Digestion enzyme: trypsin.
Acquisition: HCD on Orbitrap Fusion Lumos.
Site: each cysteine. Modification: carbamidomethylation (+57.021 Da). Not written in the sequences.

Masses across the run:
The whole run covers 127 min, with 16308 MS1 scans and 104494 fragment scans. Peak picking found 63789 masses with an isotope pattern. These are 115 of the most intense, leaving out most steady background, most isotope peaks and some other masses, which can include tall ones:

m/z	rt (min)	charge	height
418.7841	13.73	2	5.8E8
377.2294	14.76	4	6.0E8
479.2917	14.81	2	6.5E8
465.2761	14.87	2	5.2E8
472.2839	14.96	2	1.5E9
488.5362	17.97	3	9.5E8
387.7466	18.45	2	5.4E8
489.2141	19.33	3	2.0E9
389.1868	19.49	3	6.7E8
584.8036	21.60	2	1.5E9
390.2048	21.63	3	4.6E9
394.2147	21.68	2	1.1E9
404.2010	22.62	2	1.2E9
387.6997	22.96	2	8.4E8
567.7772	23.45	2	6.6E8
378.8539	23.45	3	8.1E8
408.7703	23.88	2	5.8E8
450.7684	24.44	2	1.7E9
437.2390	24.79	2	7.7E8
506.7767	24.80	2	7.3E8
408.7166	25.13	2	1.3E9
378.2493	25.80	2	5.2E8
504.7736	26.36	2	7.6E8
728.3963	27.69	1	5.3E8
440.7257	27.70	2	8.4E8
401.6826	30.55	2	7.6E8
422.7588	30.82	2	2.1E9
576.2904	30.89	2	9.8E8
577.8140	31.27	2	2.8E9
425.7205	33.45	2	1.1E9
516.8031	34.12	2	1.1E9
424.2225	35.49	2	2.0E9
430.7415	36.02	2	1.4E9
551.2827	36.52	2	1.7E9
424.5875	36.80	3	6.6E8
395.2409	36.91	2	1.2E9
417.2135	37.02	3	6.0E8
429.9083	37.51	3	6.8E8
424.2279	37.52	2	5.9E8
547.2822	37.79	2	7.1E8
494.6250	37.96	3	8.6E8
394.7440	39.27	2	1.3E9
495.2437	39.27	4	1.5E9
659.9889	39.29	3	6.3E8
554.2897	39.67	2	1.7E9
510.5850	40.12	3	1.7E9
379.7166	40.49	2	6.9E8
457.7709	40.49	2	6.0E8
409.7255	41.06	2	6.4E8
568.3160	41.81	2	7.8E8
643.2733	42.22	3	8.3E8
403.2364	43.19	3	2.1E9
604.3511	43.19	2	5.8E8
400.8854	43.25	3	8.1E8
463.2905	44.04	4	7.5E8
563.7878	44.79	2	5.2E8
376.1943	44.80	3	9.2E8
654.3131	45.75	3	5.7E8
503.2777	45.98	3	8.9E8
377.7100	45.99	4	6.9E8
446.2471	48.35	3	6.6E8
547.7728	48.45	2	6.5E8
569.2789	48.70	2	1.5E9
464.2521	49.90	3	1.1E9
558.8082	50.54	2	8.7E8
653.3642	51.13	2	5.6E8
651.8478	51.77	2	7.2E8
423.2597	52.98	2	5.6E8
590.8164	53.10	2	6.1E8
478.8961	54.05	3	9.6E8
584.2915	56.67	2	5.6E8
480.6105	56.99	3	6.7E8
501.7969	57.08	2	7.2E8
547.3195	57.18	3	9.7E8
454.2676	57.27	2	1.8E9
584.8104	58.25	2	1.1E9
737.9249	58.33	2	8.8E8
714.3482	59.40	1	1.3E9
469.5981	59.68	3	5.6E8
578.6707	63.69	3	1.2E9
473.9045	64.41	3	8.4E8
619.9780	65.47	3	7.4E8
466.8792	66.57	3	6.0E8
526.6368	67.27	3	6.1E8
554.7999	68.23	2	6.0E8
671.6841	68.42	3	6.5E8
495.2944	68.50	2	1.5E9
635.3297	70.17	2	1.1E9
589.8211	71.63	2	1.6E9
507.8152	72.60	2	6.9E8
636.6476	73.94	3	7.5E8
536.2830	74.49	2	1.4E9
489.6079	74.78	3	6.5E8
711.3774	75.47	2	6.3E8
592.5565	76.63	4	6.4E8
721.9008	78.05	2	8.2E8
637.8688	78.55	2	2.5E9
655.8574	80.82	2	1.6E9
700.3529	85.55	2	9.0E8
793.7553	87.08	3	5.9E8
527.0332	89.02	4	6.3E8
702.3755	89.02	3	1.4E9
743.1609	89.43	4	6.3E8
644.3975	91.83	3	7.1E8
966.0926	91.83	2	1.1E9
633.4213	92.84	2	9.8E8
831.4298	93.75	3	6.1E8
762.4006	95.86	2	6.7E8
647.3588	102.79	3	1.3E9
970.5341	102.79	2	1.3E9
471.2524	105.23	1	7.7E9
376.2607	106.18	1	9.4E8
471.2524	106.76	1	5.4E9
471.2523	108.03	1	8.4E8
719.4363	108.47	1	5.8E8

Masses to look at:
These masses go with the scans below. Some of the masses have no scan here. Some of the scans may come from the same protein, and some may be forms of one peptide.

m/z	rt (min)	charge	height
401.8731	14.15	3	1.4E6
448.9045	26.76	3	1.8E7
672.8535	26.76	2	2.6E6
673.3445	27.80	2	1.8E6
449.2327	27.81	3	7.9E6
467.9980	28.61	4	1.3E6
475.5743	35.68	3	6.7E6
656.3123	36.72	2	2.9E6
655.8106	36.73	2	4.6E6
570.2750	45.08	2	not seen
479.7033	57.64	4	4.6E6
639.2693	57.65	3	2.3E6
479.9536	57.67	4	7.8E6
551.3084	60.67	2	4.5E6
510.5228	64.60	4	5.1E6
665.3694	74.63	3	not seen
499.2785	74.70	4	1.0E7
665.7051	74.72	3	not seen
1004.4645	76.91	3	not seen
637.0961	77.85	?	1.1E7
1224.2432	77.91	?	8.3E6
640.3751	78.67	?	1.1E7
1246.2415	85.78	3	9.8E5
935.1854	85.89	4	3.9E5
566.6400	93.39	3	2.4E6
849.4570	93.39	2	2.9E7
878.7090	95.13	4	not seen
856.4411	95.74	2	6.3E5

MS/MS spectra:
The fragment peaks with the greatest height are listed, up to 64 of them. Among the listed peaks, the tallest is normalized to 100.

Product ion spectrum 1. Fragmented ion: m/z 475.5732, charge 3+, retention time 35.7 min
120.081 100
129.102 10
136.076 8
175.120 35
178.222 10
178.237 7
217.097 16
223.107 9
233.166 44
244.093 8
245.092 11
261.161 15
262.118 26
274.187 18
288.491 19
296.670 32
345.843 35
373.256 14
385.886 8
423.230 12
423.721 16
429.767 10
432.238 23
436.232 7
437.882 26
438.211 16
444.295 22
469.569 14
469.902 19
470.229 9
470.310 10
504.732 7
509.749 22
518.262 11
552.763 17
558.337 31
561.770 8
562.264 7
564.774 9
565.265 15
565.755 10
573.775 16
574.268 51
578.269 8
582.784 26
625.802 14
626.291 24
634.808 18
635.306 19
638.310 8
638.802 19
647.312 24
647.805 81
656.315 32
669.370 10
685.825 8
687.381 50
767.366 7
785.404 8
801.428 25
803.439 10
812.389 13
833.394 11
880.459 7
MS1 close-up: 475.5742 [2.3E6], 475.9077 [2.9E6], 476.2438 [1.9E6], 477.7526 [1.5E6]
Marked peaks:
| m/z | ion |
|---|---|
| 120.08 | imm(F) |
| 175.12 | y1 |
| 233.17 | a2 |
| 261.16 | b2 |
| 262.12 | internal FN |
| 296.67 | y4 2+ |
| 345.84 | y8 3+ |
| 423.23 | y6-H2O 2+ |
| 423.72 | y6-NH3 2+ |
| 432.24 | y6 2+ |
| 436.23 | y3 |
| 437.88 | y10 3+ |
| 469.57 | precursor-H2O 3+ |
| 469.90 | precursor-NH3 3+ |
| 509.75 | y8-NH3 2+ |
| 518.26 | y8 2+ |
| 573.78 | y9-H2O 2+ |
| 574.27 | y9-NH3 2+ |
| 582.78 | y9 2+ |
| 625.80 | b10 2+ |
| 647.31 | y10-H2O 2+ |
| 647.81 | y10-NH3 2+ |
| 656.32 | y10 2+ |
| 833.39 | b7 |
ID: LFEGDRDRFNR
ID confidence: high
Not ruled out: nothing close

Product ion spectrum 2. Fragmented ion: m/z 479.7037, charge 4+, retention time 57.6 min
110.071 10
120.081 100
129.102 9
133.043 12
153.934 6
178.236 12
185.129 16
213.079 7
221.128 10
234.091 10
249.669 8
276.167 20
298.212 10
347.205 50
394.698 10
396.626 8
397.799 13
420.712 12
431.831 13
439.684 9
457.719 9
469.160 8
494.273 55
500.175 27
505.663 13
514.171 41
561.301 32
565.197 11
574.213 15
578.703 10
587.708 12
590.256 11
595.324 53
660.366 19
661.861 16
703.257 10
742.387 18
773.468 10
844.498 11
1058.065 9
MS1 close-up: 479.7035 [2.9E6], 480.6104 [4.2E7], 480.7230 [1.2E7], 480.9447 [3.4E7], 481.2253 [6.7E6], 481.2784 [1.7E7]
Marked peaks:
| m/z | ion |
|---|---|
| 110.07 | imm(H) |
| 120.08 | imm(F) |
| 133.04 | a1 |
| 234.09 | a2 |
| 276.17 | y2 |
| 347.21 | y3 |
| 494.27 | y4 |
| 514.17 | b8 2+ |
| 578.70 | b9-H2O 2+ |
| 587.71 | b9 2+ |
| 595.32 | y5 |
| 742.39 | y6 |
ID: CTDDTHCHFFTFATR
ID confidence: fairly high
Not ruled out: nothing close

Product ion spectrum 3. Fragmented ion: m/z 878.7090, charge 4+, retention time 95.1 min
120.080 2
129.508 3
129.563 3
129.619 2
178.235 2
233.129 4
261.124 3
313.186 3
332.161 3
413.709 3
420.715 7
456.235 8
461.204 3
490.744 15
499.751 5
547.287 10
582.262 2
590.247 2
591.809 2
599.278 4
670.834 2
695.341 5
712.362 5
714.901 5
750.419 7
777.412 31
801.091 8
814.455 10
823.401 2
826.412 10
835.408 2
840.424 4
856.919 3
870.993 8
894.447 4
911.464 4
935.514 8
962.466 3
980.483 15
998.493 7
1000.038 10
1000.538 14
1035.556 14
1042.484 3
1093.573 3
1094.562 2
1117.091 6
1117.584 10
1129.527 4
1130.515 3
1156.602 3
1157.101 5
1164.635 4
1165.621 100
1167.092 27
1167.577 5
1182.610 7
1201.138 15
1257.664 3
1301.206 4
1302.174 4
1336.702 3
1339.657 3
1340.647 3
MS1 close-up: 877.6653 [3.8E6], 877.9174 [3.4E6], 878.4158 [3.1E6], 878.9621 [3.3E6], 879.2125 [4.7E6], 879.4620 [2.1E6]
Marked peaks:
| m/z | ion |
|---|---|
| 233.13 | internal PY-CO |
| 261.12 | internal PY |
| 313.19 | internal LQA |
| 332.16 | internal APY |
| 461.20 | internal PYAE |
| 582.26 | b5-NH3 |
| 590.25 | internal PYAEE |
| 599.28 | b5 |
| 695.34 | b6-NH3 |
| 712.36 | b6 |
| 714.90 | y12 2+ |
| 750.42 | y13 2+ |
| 777.41 | y20 3+ |
| 801.09 | y21 3+ |
| 814.46 | y14 2+ |
| 823.40 | b7-NH3 |
| 840.42 | b7 |
| 870.99 | y15 2+ |
| 894.45 | b8-NH3 |
| 911.46 | b8 |
| 935.51 | y16 2+ |
| 980.48 | b9-H2O |
| 998.49 | b9 |
| 1000.04 | y17 2+ |
| 1000.54 | y17 2+ M+1 |
| 1035.56 | y18 2+ |
| 1093.57 | b10-H2O |
| 1094.56 | b10-NH3 |
| 1117.09 | y19 2+ |
| 1117.58 | y19 2+ M+1 |
| 1156.60 | y20-H2O 2+ |
| 1157.10 | y20-NH3 2+ |
| 1165.62 | y20 2+ |
| 1182.61 | b11 |
| 1201.14 | y21 2+ |
| 1257.66 | y22 2+ |
| 1301.21 | y23 2+ |
| 1336.70 | y24 2+ |
ID: QNLDQLQASLAPYAEELQATVNQRVEELKGR
ID confidence: high
Not ruled out: nothing close

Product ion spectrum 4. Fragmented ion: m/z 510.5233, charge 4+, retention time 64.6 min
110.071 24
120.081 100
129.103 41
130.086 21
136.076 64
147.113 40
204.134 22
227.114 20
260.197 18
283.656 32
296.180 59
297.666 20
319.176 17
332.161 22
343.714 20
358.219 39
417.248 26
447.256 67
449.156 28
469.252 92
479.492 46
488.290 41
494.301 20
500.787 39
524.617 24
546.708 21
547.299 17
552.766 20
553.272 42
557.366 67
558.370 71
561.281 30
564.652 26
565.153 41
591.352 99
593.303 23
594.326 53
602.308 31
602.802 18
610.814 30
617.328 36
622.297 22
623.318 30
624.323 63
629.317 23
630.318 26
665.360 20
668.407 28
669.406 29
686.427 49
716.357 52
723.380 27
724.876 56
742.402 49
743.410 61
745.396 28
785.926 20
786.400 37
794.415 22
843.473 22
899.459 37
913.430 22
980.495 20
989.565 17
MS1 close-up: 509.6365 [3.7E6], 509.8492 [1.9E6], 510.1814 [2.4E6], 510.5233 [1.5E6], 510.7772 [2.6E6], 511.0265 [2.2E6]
Marked peaks:
| m/z | ion |
|---|---|
| 110.07 | imm(H) |
| 120.08 | imm(F) |
| 129.10 | y1-H2O |
| 130.09 | y1-NH3 |
| 136.08 | imm(Y) |
| 147.11 | y1 |
| 227.11 | b2-NH3 |
| 260.20 | y2 |
| 283.66 | b5 2+ |
| 296.18 | y5 2+ |
| 319.18 | b6 2+ |
| 332.16 | internal PAY |
| 469.25 | b4 |
| 494.30 | y4 |
| 552.77 | b10-NH3 2+ |
| 561.28 | b10 2+ |
| 591.35 | y5 |
| 602.31 | b11-NH3 2+ |
| 610.81 | b11 2+ |
| 716.36 | b13-NH3 2+ |
| 724.88 | b13 2+ |
| 785.93 | y14 2+ |
| 989.57 | y9 |
ID: SRPQPAEFHAVLDPAYIK
ID confidence: high
Not ruled out: nothing close

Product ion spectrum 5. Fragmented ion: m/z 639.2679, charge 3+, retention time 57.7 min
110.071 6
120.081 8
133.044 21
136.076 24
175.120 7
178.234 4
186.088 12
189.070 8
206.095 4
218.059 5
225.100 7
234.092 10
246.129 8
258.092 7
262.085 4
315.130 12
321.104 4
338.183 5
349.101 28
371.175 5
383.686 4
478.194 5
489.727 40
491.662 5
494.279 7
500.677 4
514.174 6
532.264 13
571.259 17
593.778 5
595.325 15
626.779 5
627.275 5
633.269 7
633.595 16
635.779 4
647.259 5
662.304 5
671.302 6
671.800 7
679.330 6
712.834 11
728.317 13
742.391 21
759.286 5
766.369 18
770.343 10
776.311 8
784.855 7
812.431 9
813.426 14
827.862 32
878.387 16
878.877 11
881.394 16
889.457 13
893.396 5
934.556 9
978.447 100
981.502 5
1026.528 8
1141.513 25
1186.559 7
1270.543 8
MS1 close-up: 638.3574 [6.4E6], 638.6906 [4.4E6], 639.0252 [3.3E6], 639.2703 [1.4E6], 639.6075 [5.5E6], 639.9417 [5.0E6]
Same neutral mass as scan 2, at another charge and at about the same time. Shared peaks include that scan's b8 2+, y4, y5 and y6.
Marked peaks:
| m/z | ion |
|---|---|
| 110.07 | imm(H) |
| 120.08 | imm(F) |
| 133.04 | a1 |
| 175.12 | y1 |
| 234.09 | a2 |
| 262.09 | b2 |
| 494.28 | y4 |
| 514.17 | b8 2+ |
| 593.78 | y9 2+ |
| 595.33 | y5 |
| 633.27 | precursor-H2O 3+ |
| 633.60 | precursor-NH3 3+ |
| 662.30 | y10 2+ |
| 712.83 | y11 2+ |
| 742.39 | y6 |
| 770.34 | y12 2+ |
| 827.86 | y13 2+ |
| 878.39 | y14 2+ |
| 889.46 | y7 |
| 1026.53 | y8 |
| 1186.56 | y9 |
ID: CTDDTHCHFFTFATR
ID confidence: high
Not ruled out: nothing close
Further peaks fit a co-eluting peptide: MGCINAEYPDSFGHYR, 3+, precursor 639.61. Ions: b2 189.07, y2 338.18, b3 349.10, y4 532.26, y5 679.33, y6 766.37, b7 776.31, y7 881.39, y8 978.45, y9 1141.51

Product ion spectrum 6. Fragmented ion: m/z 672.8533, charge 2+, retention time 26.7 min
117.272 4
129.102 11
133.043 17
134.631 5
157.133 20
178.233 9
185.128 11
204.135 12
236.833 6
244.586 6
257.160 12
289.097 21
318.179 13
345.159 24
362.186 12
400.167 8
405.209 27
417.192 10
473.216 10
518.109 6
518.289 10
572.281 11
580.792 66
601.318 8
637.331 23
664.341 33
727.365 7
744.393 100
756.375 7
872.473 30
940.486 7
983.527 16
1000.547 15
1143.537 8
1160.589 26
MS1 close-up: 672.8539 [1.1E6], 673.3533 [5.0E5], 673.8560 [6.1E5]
Marked peaks:
| m/z | ion |
|---|---|
| 129.10 | y1-H2O |
| 133.04 | imm(C(cam)) |
| 157.13 | a2 |
| 185.13 | b2 |
| 204.14 | y2 |
| 257.16 | internal QK |
| 289.10 | internal CQ |
| 318.18 | y3 |
| 345.16 | b3 |
| 405.21 | y4 |
| 417.19 | internal CQK |
| 473.22 | b4 |
| 518.29 | y5 |
| 572.28 | y10-NH3 2+ |
| 580.79 | y10 2+ |
| 601.32 | b5 |
| 637.33 | y11 2+ |
| 664.34 | precursor-NH3 2+ |
| 727.37 | y7-NH3 |
| 744.39 | y7 |
| 872.47 | y8 |
| 940.49 | b8 |
| 983.53 | y9-NH3 |
| 1000.55 | y9 |
| 1143.54 | y10-NH3 |
| 1160.59 | y10 |
ID: ALCQKPEISNGK
ID confidence: high
Not ruled out: nothing close

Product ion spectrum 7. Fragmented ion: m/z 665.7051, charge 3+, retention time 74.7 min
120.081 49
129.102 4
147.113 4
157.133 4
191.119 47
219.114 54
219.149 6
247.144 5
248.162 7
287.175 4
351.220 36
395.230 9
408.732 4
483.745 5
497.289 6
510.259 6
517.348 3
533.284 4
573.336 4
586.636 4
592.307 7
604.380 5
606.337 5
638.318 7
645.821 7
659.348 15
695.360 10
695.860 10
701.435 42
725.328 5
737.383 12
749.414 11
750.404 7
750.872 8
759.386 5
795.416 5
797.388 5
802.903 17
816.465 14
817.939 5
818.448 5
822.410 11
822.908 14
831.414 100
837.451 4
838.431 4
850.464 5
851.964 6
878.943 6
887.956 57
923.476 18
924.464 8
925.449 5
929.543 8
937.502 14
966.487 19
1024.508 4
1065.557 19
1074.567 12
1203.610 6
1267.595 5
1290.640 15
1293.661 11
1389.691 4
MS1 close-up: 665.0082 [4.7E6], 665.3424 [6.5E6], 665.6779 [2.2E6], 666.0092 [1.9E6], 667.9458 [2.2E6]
Marked peaks:
| m/z | ion |
|---|---|
| 120.08 | imm(F) |
| 129.10 | y1-H2O |
| 147.11 | y1 |
| 219.15 | a2 |
| 247.14 | b2 |
| 351.22 | y6 2+ |
| 408.73 | y7 2+ |
| 483.75 | b8 2+ |
| 497.29 | b4 |
| 517.35 | y4 |
| 533.28 | b9 2+ |
| 604.38 | y5 |
| 638.32 | b11-H2O 2+ |
| 695.86 | b12 2+ |
| 701.44 | y6 |
| 749.41 | y13 2+ |
| 816.47 | y7 |
| 817.94 | y14 2+ |
| 818.45 | y14 2+ M+1 |
| 837.45 | b7 |
| 929.54 | y8 |
| 966.49 | b8 |
| 1065.56 | b9 |
| 1293.66 | b11 |
ID: VFIHPGWEVLDPSITRK isolated at M+1
ID confidence: high
Not ruled out: nothing close

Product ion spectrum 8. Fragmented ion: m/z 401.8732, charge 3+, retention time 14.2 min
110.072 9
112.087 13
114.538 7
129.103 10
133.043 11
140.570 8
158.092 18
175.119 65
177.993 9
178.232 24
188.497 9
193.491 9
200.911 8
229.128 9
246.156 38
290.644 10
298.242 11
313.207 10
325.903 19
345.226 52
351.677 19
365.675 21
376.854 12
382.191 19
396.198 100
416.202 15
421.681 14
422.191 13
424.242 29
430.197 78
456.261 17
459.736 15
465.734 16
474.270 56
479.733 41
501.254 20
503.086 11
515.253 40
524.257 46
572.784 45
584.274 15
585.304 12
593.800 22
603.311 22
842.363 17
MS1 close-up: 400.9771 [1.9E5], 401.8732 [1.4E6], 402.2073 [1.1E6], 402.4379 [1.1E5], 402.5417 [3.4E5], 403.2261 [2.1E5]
Marked peaks:
| m/z | ion |
|---|---|
| 112.09 | imm(R-NH3) |
| 133.04 | imm(C(cam)) |
| 158.09 | y1-NH3 |
| 175.12 | y1 |
| 229.13 | y2-NH3 |
| 246.16 | y2 |
| 313.21 | b2 |
| 345.23 | y3 |
| 365.68 | b5 2+ |
| 396.20 | precursor-NH3 3+ |
| 421.68 | b6-NH3 2+ |
| 424.24 | b3-NH3 |
| 430.20 | b6 2+ |
| 456.26 | y4-H2O |
| 474.27 | y4 |
| 479.73 | b7 2+ |
| 515.25 | b8 2+ |
| 524.26 | y8 2+ |
| 584.27 | b4-NH3 |
| 585.30 | y5-H2O |
| 603.31 | y5 |
| 842.36 | b6-NH3 |
ID: RRQCEEVAR
ID confidence: high
Not ruled out: nothing close

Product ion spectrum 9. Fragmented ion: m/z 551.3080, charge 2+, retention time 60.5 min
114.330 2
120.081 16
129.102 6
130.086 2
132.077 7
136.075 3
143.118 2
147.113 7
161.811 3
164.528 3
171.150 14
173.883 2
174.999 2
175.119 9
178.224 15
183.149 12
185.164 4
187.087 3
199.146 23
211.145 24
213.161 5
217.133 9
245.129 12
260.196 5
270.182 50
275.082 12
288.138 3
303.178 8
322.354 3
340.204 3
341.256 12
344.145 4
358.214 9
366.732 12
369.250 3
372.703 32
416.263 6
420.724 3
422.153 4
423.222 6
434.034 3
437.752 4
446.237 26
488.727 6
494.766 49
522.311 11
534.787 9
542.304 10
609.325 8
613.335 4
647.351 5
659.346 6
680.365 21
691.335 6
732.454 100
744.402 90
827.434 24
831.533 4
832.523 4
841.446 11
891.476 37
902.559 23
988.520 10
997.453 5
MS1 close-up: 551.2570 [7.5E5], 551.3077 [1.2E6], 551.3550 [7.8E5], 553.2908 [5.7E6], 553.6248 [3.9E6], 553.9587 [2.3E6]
Marked peaks:
| m/z | ion |
|---|---|
| 120.08 | imm(F) |
| 175.12 | y1 |
| 183.15 | a2 |
| 211.15 | b2 |
| 217.13 | internal PF-CO |
| 245.13 | internal PF |
| 303.18 | y2 |
| 340.20 | b3-H2O |
| 358.21 | b3 |
| 372.70 | y6 2+ |
| 446.24 | y7 2+ |
| 494.77 | y8 2+ |
| 542.30 | b5 |
| 647.35 | y5 |
| 744.40 | y6 |
| 891.48 | y7 |
| 988.52 | y8 |
ID: LPFPSKEQR
ID confidence: high
Not ruled out: nothing close

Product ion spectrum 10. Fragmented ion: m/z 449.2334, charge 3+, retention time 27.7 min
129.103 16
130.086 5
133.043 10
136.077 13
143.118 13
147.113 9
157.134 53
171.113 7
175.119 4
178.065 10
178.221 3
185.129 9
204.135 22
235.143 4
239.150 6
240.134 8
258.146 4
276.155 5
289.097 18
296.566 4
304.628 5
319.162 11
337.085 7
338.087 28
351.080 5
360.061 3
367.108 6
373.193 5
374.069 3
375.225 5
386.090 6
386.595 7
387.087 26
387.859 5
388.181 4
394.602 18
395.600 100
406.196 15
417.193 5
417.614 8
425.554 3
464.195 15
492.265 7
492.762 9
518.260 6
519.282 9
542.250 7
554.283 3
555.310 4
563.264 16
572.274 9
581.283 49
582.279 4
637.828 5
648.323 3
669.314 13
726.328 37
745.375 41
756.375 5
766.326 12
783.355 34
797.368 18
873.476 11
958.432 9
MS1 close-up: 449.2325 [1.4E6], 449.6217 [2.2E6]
Against scan 6, the neutral mass is about 0.99 Da heavier. The peaks in common include that scan's b2 and y2. Moved by the same mass: scan 6's y3 to 319.16, y4 to 406.20, y5 to 519.28, y7 to 745.38, y8 to 873.48.
Marked peaks:
| m/z | ion |
|---|---|
| 129.10 | y1-H2O |
| 130.09 | y1-NH3 |
| 133.04 | imm(C(cam)) |
| 147.11 | y1 |
| 157.13 | a2 |
| 185.13 | b2 |
| 204.14 | y2 |
| 319.16 | y3 |
| 373.19 | y7 2+ |
| 387.86 | y10 3+ |
| 388.18 | y4-H2O |
| 406.20 | y4 |
| 417.19 | internal CQK |
| 425.55 | y11 3+ |
| 492.27 | y9-H2O 2+ |
| 492.76 | y9-NH3 2+ |
| 519.28 | y5 |
| 542.25 | internal PEISN[+0.9840] |
| 563.26 | b10-NH3 2+ |
| 572.27 | y10-H2O 2+ |
| 581.28 | y10 2+ |
| 637.83 | y11 2+ |
| 648.32 | y6 |
| 745.38 | y7 |
| 873.48 | y8 |
ID: ALCQKPEISN[+0.9840]GK
ID confidence: high
Not ruled out: nothing close

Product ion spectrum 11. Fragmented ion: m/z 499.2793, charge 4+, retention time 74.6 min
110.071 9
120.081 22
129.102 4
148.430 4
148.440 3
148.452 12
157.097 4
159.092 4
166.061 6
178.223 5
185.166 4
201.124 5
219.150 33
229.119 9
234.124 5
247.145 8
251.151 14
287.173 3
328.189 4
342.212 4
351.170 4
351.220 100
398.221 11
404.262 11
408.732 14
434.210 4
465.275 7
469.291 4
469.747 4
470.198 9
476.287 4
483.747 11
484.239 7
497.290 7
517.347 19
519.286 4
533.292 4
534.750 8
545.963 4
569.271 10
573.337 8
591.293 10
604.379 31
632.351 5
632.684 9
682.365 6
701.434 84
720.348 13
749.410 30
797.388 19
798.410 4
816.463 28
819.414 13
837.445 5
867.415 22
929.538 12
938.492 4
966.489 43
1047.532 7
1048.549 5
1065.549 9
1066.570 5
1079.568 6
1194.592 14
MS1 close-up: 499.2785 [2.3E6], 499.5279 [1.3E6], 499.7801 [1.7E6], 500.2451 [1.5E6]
Marked peaks:
| m/z | ion |
|---|---|
| 110.07 | imm(H) |
| 120.08 | imm(F) |
| 129.10 | y1-H2O |
| 159.09 | imm(W) |
| 201.12 | internal SI |
| 219.15 | a2 |
| 229.12 | internal EV |
| 247.15 | b2 |
| 251.15 | internal IH |
| 328.19 | internal VLD |
| 351.22 | y6 2+ |
| 398.22 | internal FIH |
| 404.26 | y3 |
| 408.73 | y7 2+ |
| 465.28 | y8 2+ |
| 469.29 | a4 |
| 483.75 | b8 2+ |
| 497.29 | b4 |
| 517.35 | y4 |
| 569.27 | internal PGWEV |
| 604.38 | y5 |
| 632.35 | y16 3+ |
| 632.68 | y16 3+ M+1 |
| 701.43 | y6 |
| 749.41 | y13 2+ |
| 816.46 | y7 |
| 837.45 | b7 |
| 929.54 | y8 |
| 938.49 | a8 |
| 966.49 | b8 |
| 1047.53 | b9-H2O |
| 1065.55 | b9 |
ID: VFIHPGWEVLDPSITRK
ID confidence: high
Not ruled out: nothing close

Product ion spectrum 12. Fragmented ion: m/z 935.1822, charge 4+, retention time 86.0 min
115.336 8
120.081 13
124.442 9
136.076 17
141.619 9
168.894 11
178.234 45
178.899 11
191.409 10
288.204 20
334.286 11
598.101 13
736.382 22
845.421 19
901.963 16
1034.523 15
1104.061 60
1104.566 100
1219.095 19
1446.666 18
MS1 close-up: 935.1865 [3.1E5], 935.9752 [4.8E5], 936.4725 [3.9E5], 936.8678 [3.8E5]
Marked peaks:
| m/z | ion |
|---|---|
| 120.08 | imm(F) |
| 136.08 | imm(Y) |
| 288.20 | y2 |
| 736.38 | y19 3+ |
| 845.42 | y14 2+ |
| 901.96 | y15 2+ |
| 1104.06 | y19 2+ |
| 1104.57 | y19 2+ M+1 |
| 1219.10 | y21 2+ |
ID: SCQAECSSELFTEPSGYISSLEYPRPYPPDLR isolated at M+2
ID confidence: low
Not ruled out: nothing close

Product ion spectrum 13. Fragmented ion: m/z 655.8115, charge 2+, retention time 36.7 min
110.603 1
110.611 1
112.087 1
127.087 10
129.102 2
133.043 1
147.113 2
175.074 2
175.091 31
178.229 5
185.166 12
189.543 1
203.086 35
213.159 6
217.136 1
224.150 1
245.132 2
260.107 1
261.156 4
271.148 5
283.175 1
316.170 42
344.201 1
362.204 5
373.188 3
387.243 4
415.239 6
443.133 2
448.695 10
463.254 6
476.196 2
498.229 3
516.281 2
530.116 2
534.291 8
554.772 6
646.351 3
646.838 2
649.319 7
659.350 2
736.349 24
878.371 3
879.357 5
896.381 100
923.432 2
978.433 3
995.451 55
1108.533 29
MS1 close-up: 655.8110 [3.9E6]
Marked peaks:
| m/z | ion |
|---|---|
| 129.10 | y1-H2O |
| 133.04 | imm(C(cam)) |
| 147.11 | y1 |
| 175.09 | a2 |
| 185.17 | internal LV-CO |
| 203.09 | b2 |
| 213.16 | internal LV |
| 217.14 | internal ML-CO |
| 245.13 | internal ML |
| 260.11 | internal VC |
| 261.16 | y2 |
| 316.17 | b3 |
| 344.20 | internal MLV |
| 362.20 | y3 |
| 387.24 | a4 |
| 415.24 | b4 |
| 448.70 | y8 2+ |
| 463.25 | y4 |
| 498.23 | y9 2+ |
| 516.28 | y5-H2O |
| 534.29 | y5 |
| 554.77 | y10 2+ |
| 649.32 | y6 |
| 736.35 | y7 |
| 878.37 | y8-H2O |
| 879.36 | y8-NH3 |
| 896.38 | y8 |
| 978.43 | y9-NH3 |
| 995.45 | y9 |
| 1108.53 | y10 |
ID: AMLVCSDATTNK
ID confidence: high
Not ruled out: nothing close

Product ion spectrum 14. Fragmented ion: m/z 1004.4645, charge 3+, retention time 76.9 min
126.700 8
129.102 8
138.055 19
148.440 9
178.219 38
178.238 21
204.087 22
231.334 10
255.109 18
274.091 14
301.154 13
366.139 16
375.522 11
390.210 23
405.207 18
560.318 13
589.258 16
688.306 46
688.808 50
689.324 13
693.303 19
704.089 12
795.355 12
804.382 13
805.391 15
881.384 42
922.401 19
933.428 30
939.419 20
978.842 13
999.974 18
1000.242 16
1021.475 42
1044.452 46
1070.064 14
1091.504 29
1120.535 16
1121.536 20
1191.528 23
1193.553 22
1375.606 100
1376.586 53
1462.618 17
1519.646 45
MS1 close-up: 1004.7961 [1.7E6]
Marked peaks:
| m/z | ion |
|---|---|
| 129.10 | y1-H2O |
| 301.15 | y3-NH3 |
| 405.21 | y4 |
| 589.26 | b5 |
| 688.31 | y12 2+ |
| 688.81 | y12 2+ M+1 |
| 693.30 | y6 |
| 881.38 | y8 |
| 922.40 | b8 |
| 1021.48 | b9 |
| 1044.45 | y9 |
| 1120.54 | b10 |
| 1121.54 | b10 M+1 |
| 1191.53 | y10 |
| 1375.61 | y12 |
| 1462.62 | y13 |
| 1519.65 | y14 |
ID: ITCVDGFEVVQGSVGSPSFYSTCQSNGK isolated at M+1
ID confidence: fairly high
Not ruled out: nothing close

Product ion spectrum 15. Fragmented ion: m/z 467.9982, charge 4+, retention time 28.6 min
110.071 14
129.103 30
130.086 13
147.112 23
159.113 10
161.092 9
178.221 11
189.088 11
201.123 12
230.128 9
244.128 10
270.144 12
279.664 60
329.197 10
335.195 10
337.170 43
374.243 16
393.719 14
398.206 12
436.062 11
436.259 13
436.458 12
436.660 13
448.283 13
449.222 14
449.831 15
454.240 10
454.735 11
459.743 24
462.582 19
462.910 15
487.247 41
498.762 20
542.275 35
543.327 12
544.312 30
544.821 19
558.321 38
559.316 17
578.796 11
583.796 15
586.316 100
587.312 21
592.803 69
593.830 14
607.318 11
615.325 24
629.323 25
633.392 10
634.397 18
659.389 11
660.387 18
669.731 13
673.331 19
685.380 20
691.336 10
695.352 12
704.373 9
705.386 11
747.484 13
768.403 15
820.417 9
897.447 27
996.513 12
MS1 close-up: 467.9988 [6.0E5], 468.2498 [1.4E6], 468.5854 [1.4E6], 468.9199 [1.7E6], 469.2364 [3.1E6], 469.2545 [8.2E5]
Marked peaks:
| m/z | ion |
|---|---|
| 110.07 | imm(H) |
| 129.10 | y1-H2O |
| 130.09 | y1-NH3 |
| 147.11 | y1 |
| 244.13 | b4 2+ |
| 393.72 | b7 2+ |
| 398.21 | internal PDGK |
| 449.22 | y8 2+ |
| 487.25 | b4 |
| 498.76 | y9 2+ |
| 542.28 | y10 2+ |
| 544.31 | y5 |
| 558.32 | a5 |
| 583.80 | y11-H2O 2+ |
| 586.32 | b5 |
| 592.80 | y11 2+ |
| 685.38 | b6 |
| 768.40 | y7 |
| 897.45 | y8 |
| 996.51 | y9 |
ID: LRGCVVTSVESHPDGKK
ID confidence: high
Not ruled out: nothing close

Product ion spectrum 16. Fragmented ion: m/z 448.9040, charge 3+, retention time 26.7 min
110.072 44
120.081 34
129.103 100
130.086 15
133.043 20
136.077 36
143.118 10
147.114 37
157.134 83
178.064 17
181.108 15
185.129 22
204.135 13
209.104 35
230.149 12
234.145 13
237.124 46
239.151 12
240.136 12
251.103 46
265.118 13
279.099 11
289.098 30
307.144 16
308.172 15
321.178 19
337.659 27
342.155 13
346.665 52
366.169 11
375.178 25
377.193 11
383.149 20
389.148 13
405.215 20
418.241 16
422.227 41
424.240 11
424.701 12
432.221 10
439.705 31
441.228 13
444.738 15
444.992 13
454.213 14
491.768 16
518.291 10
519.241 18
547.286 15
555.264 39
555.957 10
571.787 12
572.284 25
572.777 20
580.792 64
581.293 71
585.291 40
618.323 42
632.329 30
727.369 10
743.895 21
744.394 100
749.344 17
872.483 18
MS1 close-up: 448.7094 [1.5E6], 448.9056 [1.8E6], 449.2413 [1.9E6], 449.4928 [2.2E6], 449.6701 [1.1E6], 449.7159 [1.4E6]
Same neutral mass as scan 6, at another charge and at about the same time. Recurring here: scan 6's b2, y2, y4, y5, y7, y8 and y10 2+.
Marked peaks:
| m/z | ion |
|---|---|
| 129.10 | y1-H2O |
| 130.09 | y1-NH3 |
| 133.04 | imm(C(cam)) |
| 147.11 | y1 |
| 157.13 | a2 |
| 185.13 | b2 |
| 204.14 | y2 |
| 405.22 | y4 |
| 491.77 | y9-H2O 2+ |
| 518.29 | y5 |
| 571.79 | y10-H2O 2+ |
| 572.28 | y10-NH3 2+ |
| 580.79 | y10 2+ |
| 581.29 | y10 2+ M+1 |
| 727.37 | y7-NH3 |
| 744.39 | y7 |
| 872.48 | y8 |
ID: ALCQKPEISNGK
ID confidence: high
Not ruled out: nothing close

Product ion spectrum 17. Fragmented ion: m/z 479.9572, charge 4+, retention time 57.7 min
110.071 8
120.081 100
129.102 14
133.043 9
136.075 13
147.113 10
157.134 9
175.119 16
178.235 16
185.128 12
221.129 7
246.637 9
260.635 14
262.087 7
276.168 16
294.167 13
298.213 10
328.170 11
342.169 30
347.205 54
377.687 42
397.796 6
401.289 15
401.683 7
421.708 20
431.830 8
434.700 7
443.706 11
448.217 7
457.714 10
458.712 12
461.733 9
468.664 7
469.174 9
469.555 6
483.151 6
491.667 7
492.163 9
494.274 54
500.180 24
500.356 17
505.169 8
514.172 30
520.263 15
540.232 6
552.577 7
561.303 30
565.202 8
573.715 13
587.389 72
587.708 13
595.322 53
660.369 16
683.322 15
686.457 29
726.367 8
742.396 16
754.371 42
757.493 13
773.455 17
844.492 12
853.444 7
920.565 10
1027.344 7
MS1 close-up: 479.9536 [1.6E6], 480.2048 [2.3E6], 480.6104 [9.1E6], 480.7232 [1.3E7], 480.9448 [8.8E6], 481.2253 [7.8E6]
Marked peaks:
| m/z | ion |
|---|---|
| 110.07 | imm(H) |
| 120.08 | imm(F) |
| 133.04 | a1 |
| 175.12 | y1 |
| 262.09 | b2 |
| 276.17 | y2 |
| 347.21 | y3 |
| 494.27 | y4 |
| 505.17 | b8-H2O 2+ |
| 514.17 | b8 2+ |
| 587.71 | b9 2+ |
| 595.32 | y5 |
| 742.40 | y6 |
| 1027.34 | b8 |
ID: CTDDTHCHFFTFATR isolated at M+1
ID confidence: fairly high
Not ruled out: nothing close

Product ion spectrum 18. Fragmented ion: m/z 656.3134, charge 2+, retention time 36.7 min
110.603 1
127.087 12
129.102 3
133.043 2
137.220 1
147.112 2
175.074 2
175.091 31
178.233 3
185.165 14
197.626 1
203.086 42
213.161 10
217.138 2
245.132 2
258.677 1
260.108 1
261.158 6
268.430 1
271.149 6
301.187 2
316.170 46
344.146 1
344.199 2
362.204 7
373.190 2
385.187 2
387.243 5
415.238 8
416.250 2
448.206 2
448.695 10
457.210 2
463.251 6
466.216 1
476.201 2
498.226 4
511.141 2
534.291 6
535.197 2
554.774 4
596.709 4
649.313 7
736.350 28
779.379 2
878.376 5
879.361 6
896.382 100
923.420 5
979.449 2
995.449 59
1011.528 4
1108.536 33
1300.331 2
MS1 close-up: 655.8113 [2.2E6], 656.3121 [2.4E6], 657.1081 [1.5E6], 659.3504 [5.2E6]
Marked peaks:
| m/z | ion |
|---|---|
| 129.10 | y1-H2O |
| 133.04 | imm(C(cam)) |
| 147.11 | y1 |
| 175.09 | a2 |
| 185.17 | internal LV-CO |
| 203.09 | b2 |
| 213.16 | internal LV |
| 217.14 | internal ML-CO |
| 245.13 | internal ML |
| 260.11 | internal VC |
| 261.16 | y2 |
| 316.17 | b3 |
| 344.20 | y3-H2O |
| 362.20 | y3 |
| 373.19 | internal LVC |
| 387.24 | a4 |
| 415.24 | b4 |
| 448.70 | y8 2+ |
| 463.25 | y4 |
| 498.23 | y9 2+ |
| 534.29 | y5 |
| 554.77 | y10 2+ |
| 649.31 | y6 |
| 736.35 | y7 |
| 878.38 | y8-H2O |
| 879.36 | y8-NH3 |
| 896.38 | y8 |
| 995.45 | y9 |
| 1108.54 | y10 |
ID: AMLVCSDATTNK isolated at M+1
ID confidence: high
Not ruled out: nothing close

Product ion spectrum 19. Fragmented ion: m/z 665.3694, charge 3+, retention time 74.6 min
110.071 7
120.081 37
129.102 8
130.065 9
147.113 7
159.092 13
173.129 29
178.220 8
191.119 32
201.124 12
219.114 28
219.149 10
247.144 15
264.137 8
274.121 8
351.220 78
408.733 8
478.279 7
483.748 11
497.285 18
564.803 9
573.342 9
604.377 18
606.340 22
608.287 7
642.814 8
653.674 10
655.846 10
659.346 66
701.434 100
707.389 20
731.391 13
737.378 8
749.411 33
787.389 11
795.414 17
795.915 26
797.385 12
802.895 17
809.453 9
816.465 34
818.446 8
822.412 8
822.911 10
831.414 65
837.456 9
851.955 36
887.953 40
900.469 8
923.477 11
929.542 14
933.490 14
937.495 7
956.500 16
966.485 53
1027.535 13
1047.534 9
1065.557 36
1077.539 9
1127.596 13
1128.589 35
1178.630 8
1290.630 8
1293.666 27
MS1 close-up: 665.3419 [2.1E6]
Same neutral mass as scan 11, in a different charge state and at about the same time. Shared peaks include scan 11's b9, y5, y6, y6 2+, y7, y7 2+, y8 and y13 2+.
Marked peaks:
| m/z | ion |
|---|---|
| 110.07 | imm(H) |
| 120.08 | imm(F) |
| 129.10 | y1-H2O |
| 147.11 | y1 |
| 159.09 | imm(W) |
| 173.13 | internal SI-CO |
| 201.12 | internal SI |
| 219.15 | a2 |
| 247.14 | b2 |
| 351.22 | y6 2+ |
| 408.73 | y7 2+ |
| 483.75 | b8 2+ |
| 497.29 | b4 |
| 604.38 | y5 |
| 701.43 | y6 |
| 749.41 | y13 2+ |
| 795.92 | b14 2+ |
| 809.45 | a7 |
| 816.47 | y7 |
| 837.46 | b7 |
| 929.54 | y8 |
| 966.49 | b8 |
| 1047.53 | b9-H2O |
| 1065.56 | b9 |
| 1178.63 | b10 |
| 1293.67 | b11 |
ID: VFIHPGWEVLDPSITRK
ID confidence: high
Not ruled out: nothing close

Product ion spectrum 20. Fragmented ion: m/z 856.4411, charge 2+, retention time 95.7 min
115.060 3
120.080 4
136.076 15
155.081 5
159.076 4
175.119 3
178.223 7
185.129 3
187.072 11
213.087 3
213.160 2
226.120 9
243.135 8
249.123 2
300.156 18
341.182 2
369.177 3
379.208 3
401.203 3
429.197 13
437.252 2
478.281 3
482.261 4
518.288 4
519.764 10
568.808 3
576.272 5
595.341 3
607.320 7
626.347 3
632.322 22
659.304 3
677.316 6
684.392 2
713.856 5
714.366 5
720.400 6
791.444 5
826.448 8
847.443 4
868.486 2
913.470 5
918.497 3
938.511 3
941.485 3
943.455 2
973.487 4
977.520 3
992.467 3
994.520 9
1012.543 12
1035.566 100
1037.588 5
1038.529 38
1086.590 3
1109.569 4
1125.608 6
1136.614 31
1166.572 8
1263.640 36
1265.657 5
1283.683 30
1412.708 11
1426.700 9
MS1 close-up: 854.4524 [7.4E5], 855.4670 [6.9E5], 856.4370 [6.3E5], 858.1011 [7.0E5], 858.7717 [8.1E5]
Marked peaks:
| m/z | ion |
|---|---|
| 120.08 | imm(F) |
| 159.08 | a2 |
| 175.12 | y1 |
| 185.13 | internal AL |
| 187.07 | b2 |
| 243.14 | internal LE |
| 249.12 | internal FT |
| 300.16 | b3 |
| 379.21 | y3 |
| 401.20 | a4 |
| 429.20 | b4 |
| 478.28 | y4 |
| 518.29 | y9 2+ |
| 568.81 | y10 2+ |
| 576.27 | b5 |
| 607.32 | y5 |
| 659.30 | b6-H2O |
| 677.32 | b6 |
| 720.40 | y6 |
| 791.44 | y7 |
| 847.44 | precursor-H2O 2+ |
| 938.51 | y8 |
| 992.47 | b9 |
| 1035.57 | y9 |
| 1136.61 | y10 |
| 1265.66 | y11-H2O |
| 1283.68 | y11 |
| 1412.71 | y12 |
ID: DALEFTPFAIEVGFR
ID confidence: high
Not ruled out: nothing close

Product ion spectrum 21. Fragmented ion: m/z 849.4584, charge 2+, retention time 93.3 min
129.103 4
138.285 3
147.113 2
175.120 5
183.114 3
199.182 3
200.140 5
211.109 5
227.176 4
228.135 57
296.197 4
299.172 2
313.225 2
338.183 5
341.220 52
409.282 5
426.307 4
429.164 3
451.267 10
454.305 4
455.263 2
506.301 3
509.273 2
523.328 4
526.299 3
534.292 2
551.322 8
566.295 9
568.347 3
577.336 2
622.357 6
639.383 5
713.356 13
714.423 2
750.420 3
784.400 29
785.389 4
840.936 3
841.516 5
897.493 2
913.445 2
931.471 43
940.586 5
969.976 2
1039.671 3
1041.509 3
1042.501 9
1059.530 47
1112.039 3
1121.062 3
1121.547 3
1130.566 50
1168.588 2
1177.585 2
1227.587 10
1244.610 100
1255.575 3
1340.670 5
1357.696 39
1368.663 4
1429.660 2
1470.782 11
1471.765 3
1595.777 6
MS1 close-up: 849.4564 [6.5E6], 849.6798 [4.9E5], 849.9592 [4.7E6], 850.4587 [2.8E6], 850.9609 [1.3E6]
Marked peaks:
| m/z | ion |
|---|---|
| 175.12 | y1 |
| 199.18 | internal LL-CO |
| 200.14 | a2 |
| 211.11 | b2-NH3 |
| 227.18 | internal LL |
| 228.14 | b2 |
| 299.17 | internal LNA |
| 313.23 | a3 |
| 338.18 | y2 |
| 341.22 | b3 |
| 426.31 | a4 |
| 451.27 | y3 |
| 454.31 | b4 |
| 455.26 | internal NLLN |
| 551.32 | b5-NH3 |
| 566.30 | y4 |
| 568.35 | b5 |
| 622.36 | b6-NH3 |
| 639.38 | b6 |
| 750.42 | b7-NH3 |
| 784.40 | y6 |
| 840.94 | precursor-NH3 2+ |
| 897.49 | b8-NH3 |
| 931.47 | y7 |
| 1042.50 | y8-NH3 |
| 1059.53 | y8 |
| 1130.57 | y9 |
| 1227.59 | y10-NH3 |
| 1244.61 | y10 |
| 1340.67 | y11-NH3 |
| 1357.70 | y11 |
| 1470.78 | y12 |
ID: LNLLNAQFAFDLYR
ID confidence: high
Not ruled out: nothing close

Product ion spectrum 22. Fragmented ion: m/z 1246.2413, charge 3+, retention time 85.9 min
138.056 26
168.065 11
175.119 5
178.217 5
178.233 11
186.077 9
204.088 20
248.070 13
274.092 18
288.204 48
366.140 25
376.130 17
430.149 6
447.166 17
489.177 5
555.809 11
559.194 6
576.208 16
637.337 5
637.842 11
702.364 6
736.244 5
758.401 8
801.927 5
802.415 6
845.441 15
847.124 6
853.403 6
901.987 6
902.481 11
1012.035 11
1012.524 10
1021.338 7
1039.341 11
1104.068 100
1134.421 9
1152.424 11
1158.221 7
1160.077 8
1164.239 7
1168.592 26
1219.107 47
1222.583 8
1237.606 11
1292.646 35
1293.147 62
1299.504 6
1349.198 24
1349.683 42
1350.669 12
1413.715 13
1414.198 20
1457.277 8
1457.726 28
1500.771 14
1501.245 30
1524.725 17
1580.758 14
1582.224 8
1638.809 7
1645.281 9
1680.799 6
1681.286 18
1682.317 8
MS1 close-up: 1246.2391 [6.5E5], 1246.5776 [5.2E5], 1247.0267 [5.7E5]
Marked peaks:
| m/z | ion |
|---|---|
| 175.12 | y1 |
| 248.07 | b2 |
| 288.20 | y2 |
| 376.13 | b3 |
| 447.17 | b4 |
| 489.18 | internal CQAE |
| 555.81 | y9 2+ |
| 576.21 | b5 |
| 637.34 | y10 2+ |
| 637.84 | y10 2+ M+1 |
| 736.24 | b6 |
| 758.40 | y12 2+ |
| 801.93 | y13 2+ |
| 845.44 | y14 2+ |
| 901.99 | y15 2+ |
| 902.48 | y15 2+ M+1 |
| 1012.04 | y17 2+ |
| 1021.34 | b9-H2O |
| 1039.34 | b9 |
| 1104.07 | y19 2+ |
| 1134.42 | b10-H2O |
| 1152.42 | b10 |
| 1160.08 | y20-NH3 2+ |
| 1168.59 | y20 2+ |
| 1219.11 | y21 2+ |
| 1292.65 | y22 2+ |
| 1293.15 | y22 2+ M+1 |
| 1299.50 | b11 |
| 1349.20 | y23 2+ |
| 1413.72 | y24 2+ |
| 1580.76 | y27 2+ |
| 1645.28 | y28 2+ |
| 1680.80 | y29 2+ |
ID: SCQAECSSELFTEPSGYISSLEYPRPYPPDLR isolated at M+1
ID confidence: high
Not ruled out: nothing close

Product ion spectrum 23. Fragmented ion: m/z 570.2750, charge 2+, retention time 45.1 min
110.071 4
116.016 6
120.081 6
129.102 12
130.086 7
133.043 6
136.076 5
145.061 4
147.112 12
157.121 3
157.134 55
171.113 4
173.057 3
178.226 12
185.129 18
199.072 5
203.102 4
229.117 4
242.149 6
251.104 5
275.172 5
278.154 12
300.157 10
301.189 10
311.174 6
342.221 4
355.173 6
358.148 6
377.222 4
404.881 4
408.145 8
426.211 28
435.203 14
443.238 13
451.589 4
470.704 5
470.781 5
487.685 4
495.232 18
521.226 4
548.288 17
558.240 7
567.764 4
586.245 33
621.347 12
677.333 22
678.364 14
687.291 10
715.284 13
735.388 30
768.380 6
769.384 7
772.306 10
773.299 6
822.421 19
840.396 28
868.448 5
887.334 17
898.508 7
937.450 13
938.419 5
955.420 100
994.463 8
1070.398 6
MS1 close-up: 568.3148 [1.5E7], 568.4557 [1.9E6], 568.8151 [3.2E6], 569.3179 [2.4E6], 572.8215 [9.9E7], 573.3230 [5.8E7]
Marked peaks:
| m/z | ion |
|---|---|
| 129.10 | y1-H2O |
| 130.09 | y1-NH3 |
| 133.04 | imm(C(cam)) |
| 136.08 | imm(Y) |
| 147.11 | y1 |
| 157.13 | a2 |
| 185.13 | b2 |
| 275.17 | y2 |
| 300.16 | b3 |
| 408.15 | internal DYE |
| 435.20 | y3 |
| 521.23 | internal LDYE |
| 548.29 | y4 |
| 677.33 | y5 |
| 840.40 | y6 |
| 955.42 | y7 |
ID: ALDYELCQK
ID confidence: high
Not ruled out: nothing close

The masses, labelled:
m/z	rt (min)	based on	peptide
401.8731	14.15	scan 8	RRQCEEVAR
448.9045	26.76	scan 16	ALCQKPEISNGK
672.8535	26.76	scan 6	ALCQKPEISNGK
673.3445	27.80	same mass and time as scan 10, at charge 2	ALCQKPEISN[+0.9840]GK
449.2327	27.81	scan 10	ALCQKPEISN[+0.9840]GK
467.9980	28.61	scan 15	LRGCVVTSVESHPDGKK
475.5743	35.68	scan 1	LFEGDRDRFNR
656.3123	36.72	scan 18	AMLVCSDATTNK isolated at M+1
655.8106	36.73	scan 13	AMLVCSDATTNK
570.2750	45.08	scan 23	ALDYELCQK
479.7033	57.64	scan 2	CTDDTHCHFFTFATR
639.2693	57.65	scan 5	CTDDTHCHFFTFATR
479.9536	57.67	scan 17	CTDDTHCHFFTFATR isolated at M+1
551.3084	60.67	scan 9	LPFPSKEQR
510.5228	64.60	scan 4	SRPQPAEFHAVLDPAYIK
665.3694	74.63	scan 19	VFIHPGWEVLDPSITRK
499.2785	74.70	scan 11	VFIHPGWEVLDPSITRK
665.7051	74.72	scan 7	VFIHPGWEVLDPSITRK isolated at M+1
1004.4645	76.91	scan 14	ITCVDGFEVVQGSVGSPSFYSTCQSNGK isolated at M+1
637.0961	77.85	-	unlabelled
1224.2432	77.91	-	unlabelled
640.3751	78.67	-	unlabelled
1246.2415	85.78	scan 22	SCQAECSSELFTEPSGYISSLEYPRPYPPDLR isolated at M+1
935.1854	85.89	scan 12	SCQAECSSELFTEPSGYISSLEYPRPYPPDLR isolated at M+2 (uncertain)
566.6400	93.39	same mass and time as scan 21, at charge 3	LNLLNAQFAFDLYR
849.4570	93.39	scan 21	LNLLNAQFAFDLYR
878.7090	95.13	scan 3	QNLDQLQASLAPYAEELQATVNQRVEELKGR
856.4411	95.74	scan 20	DALEFTPFAIEVGFR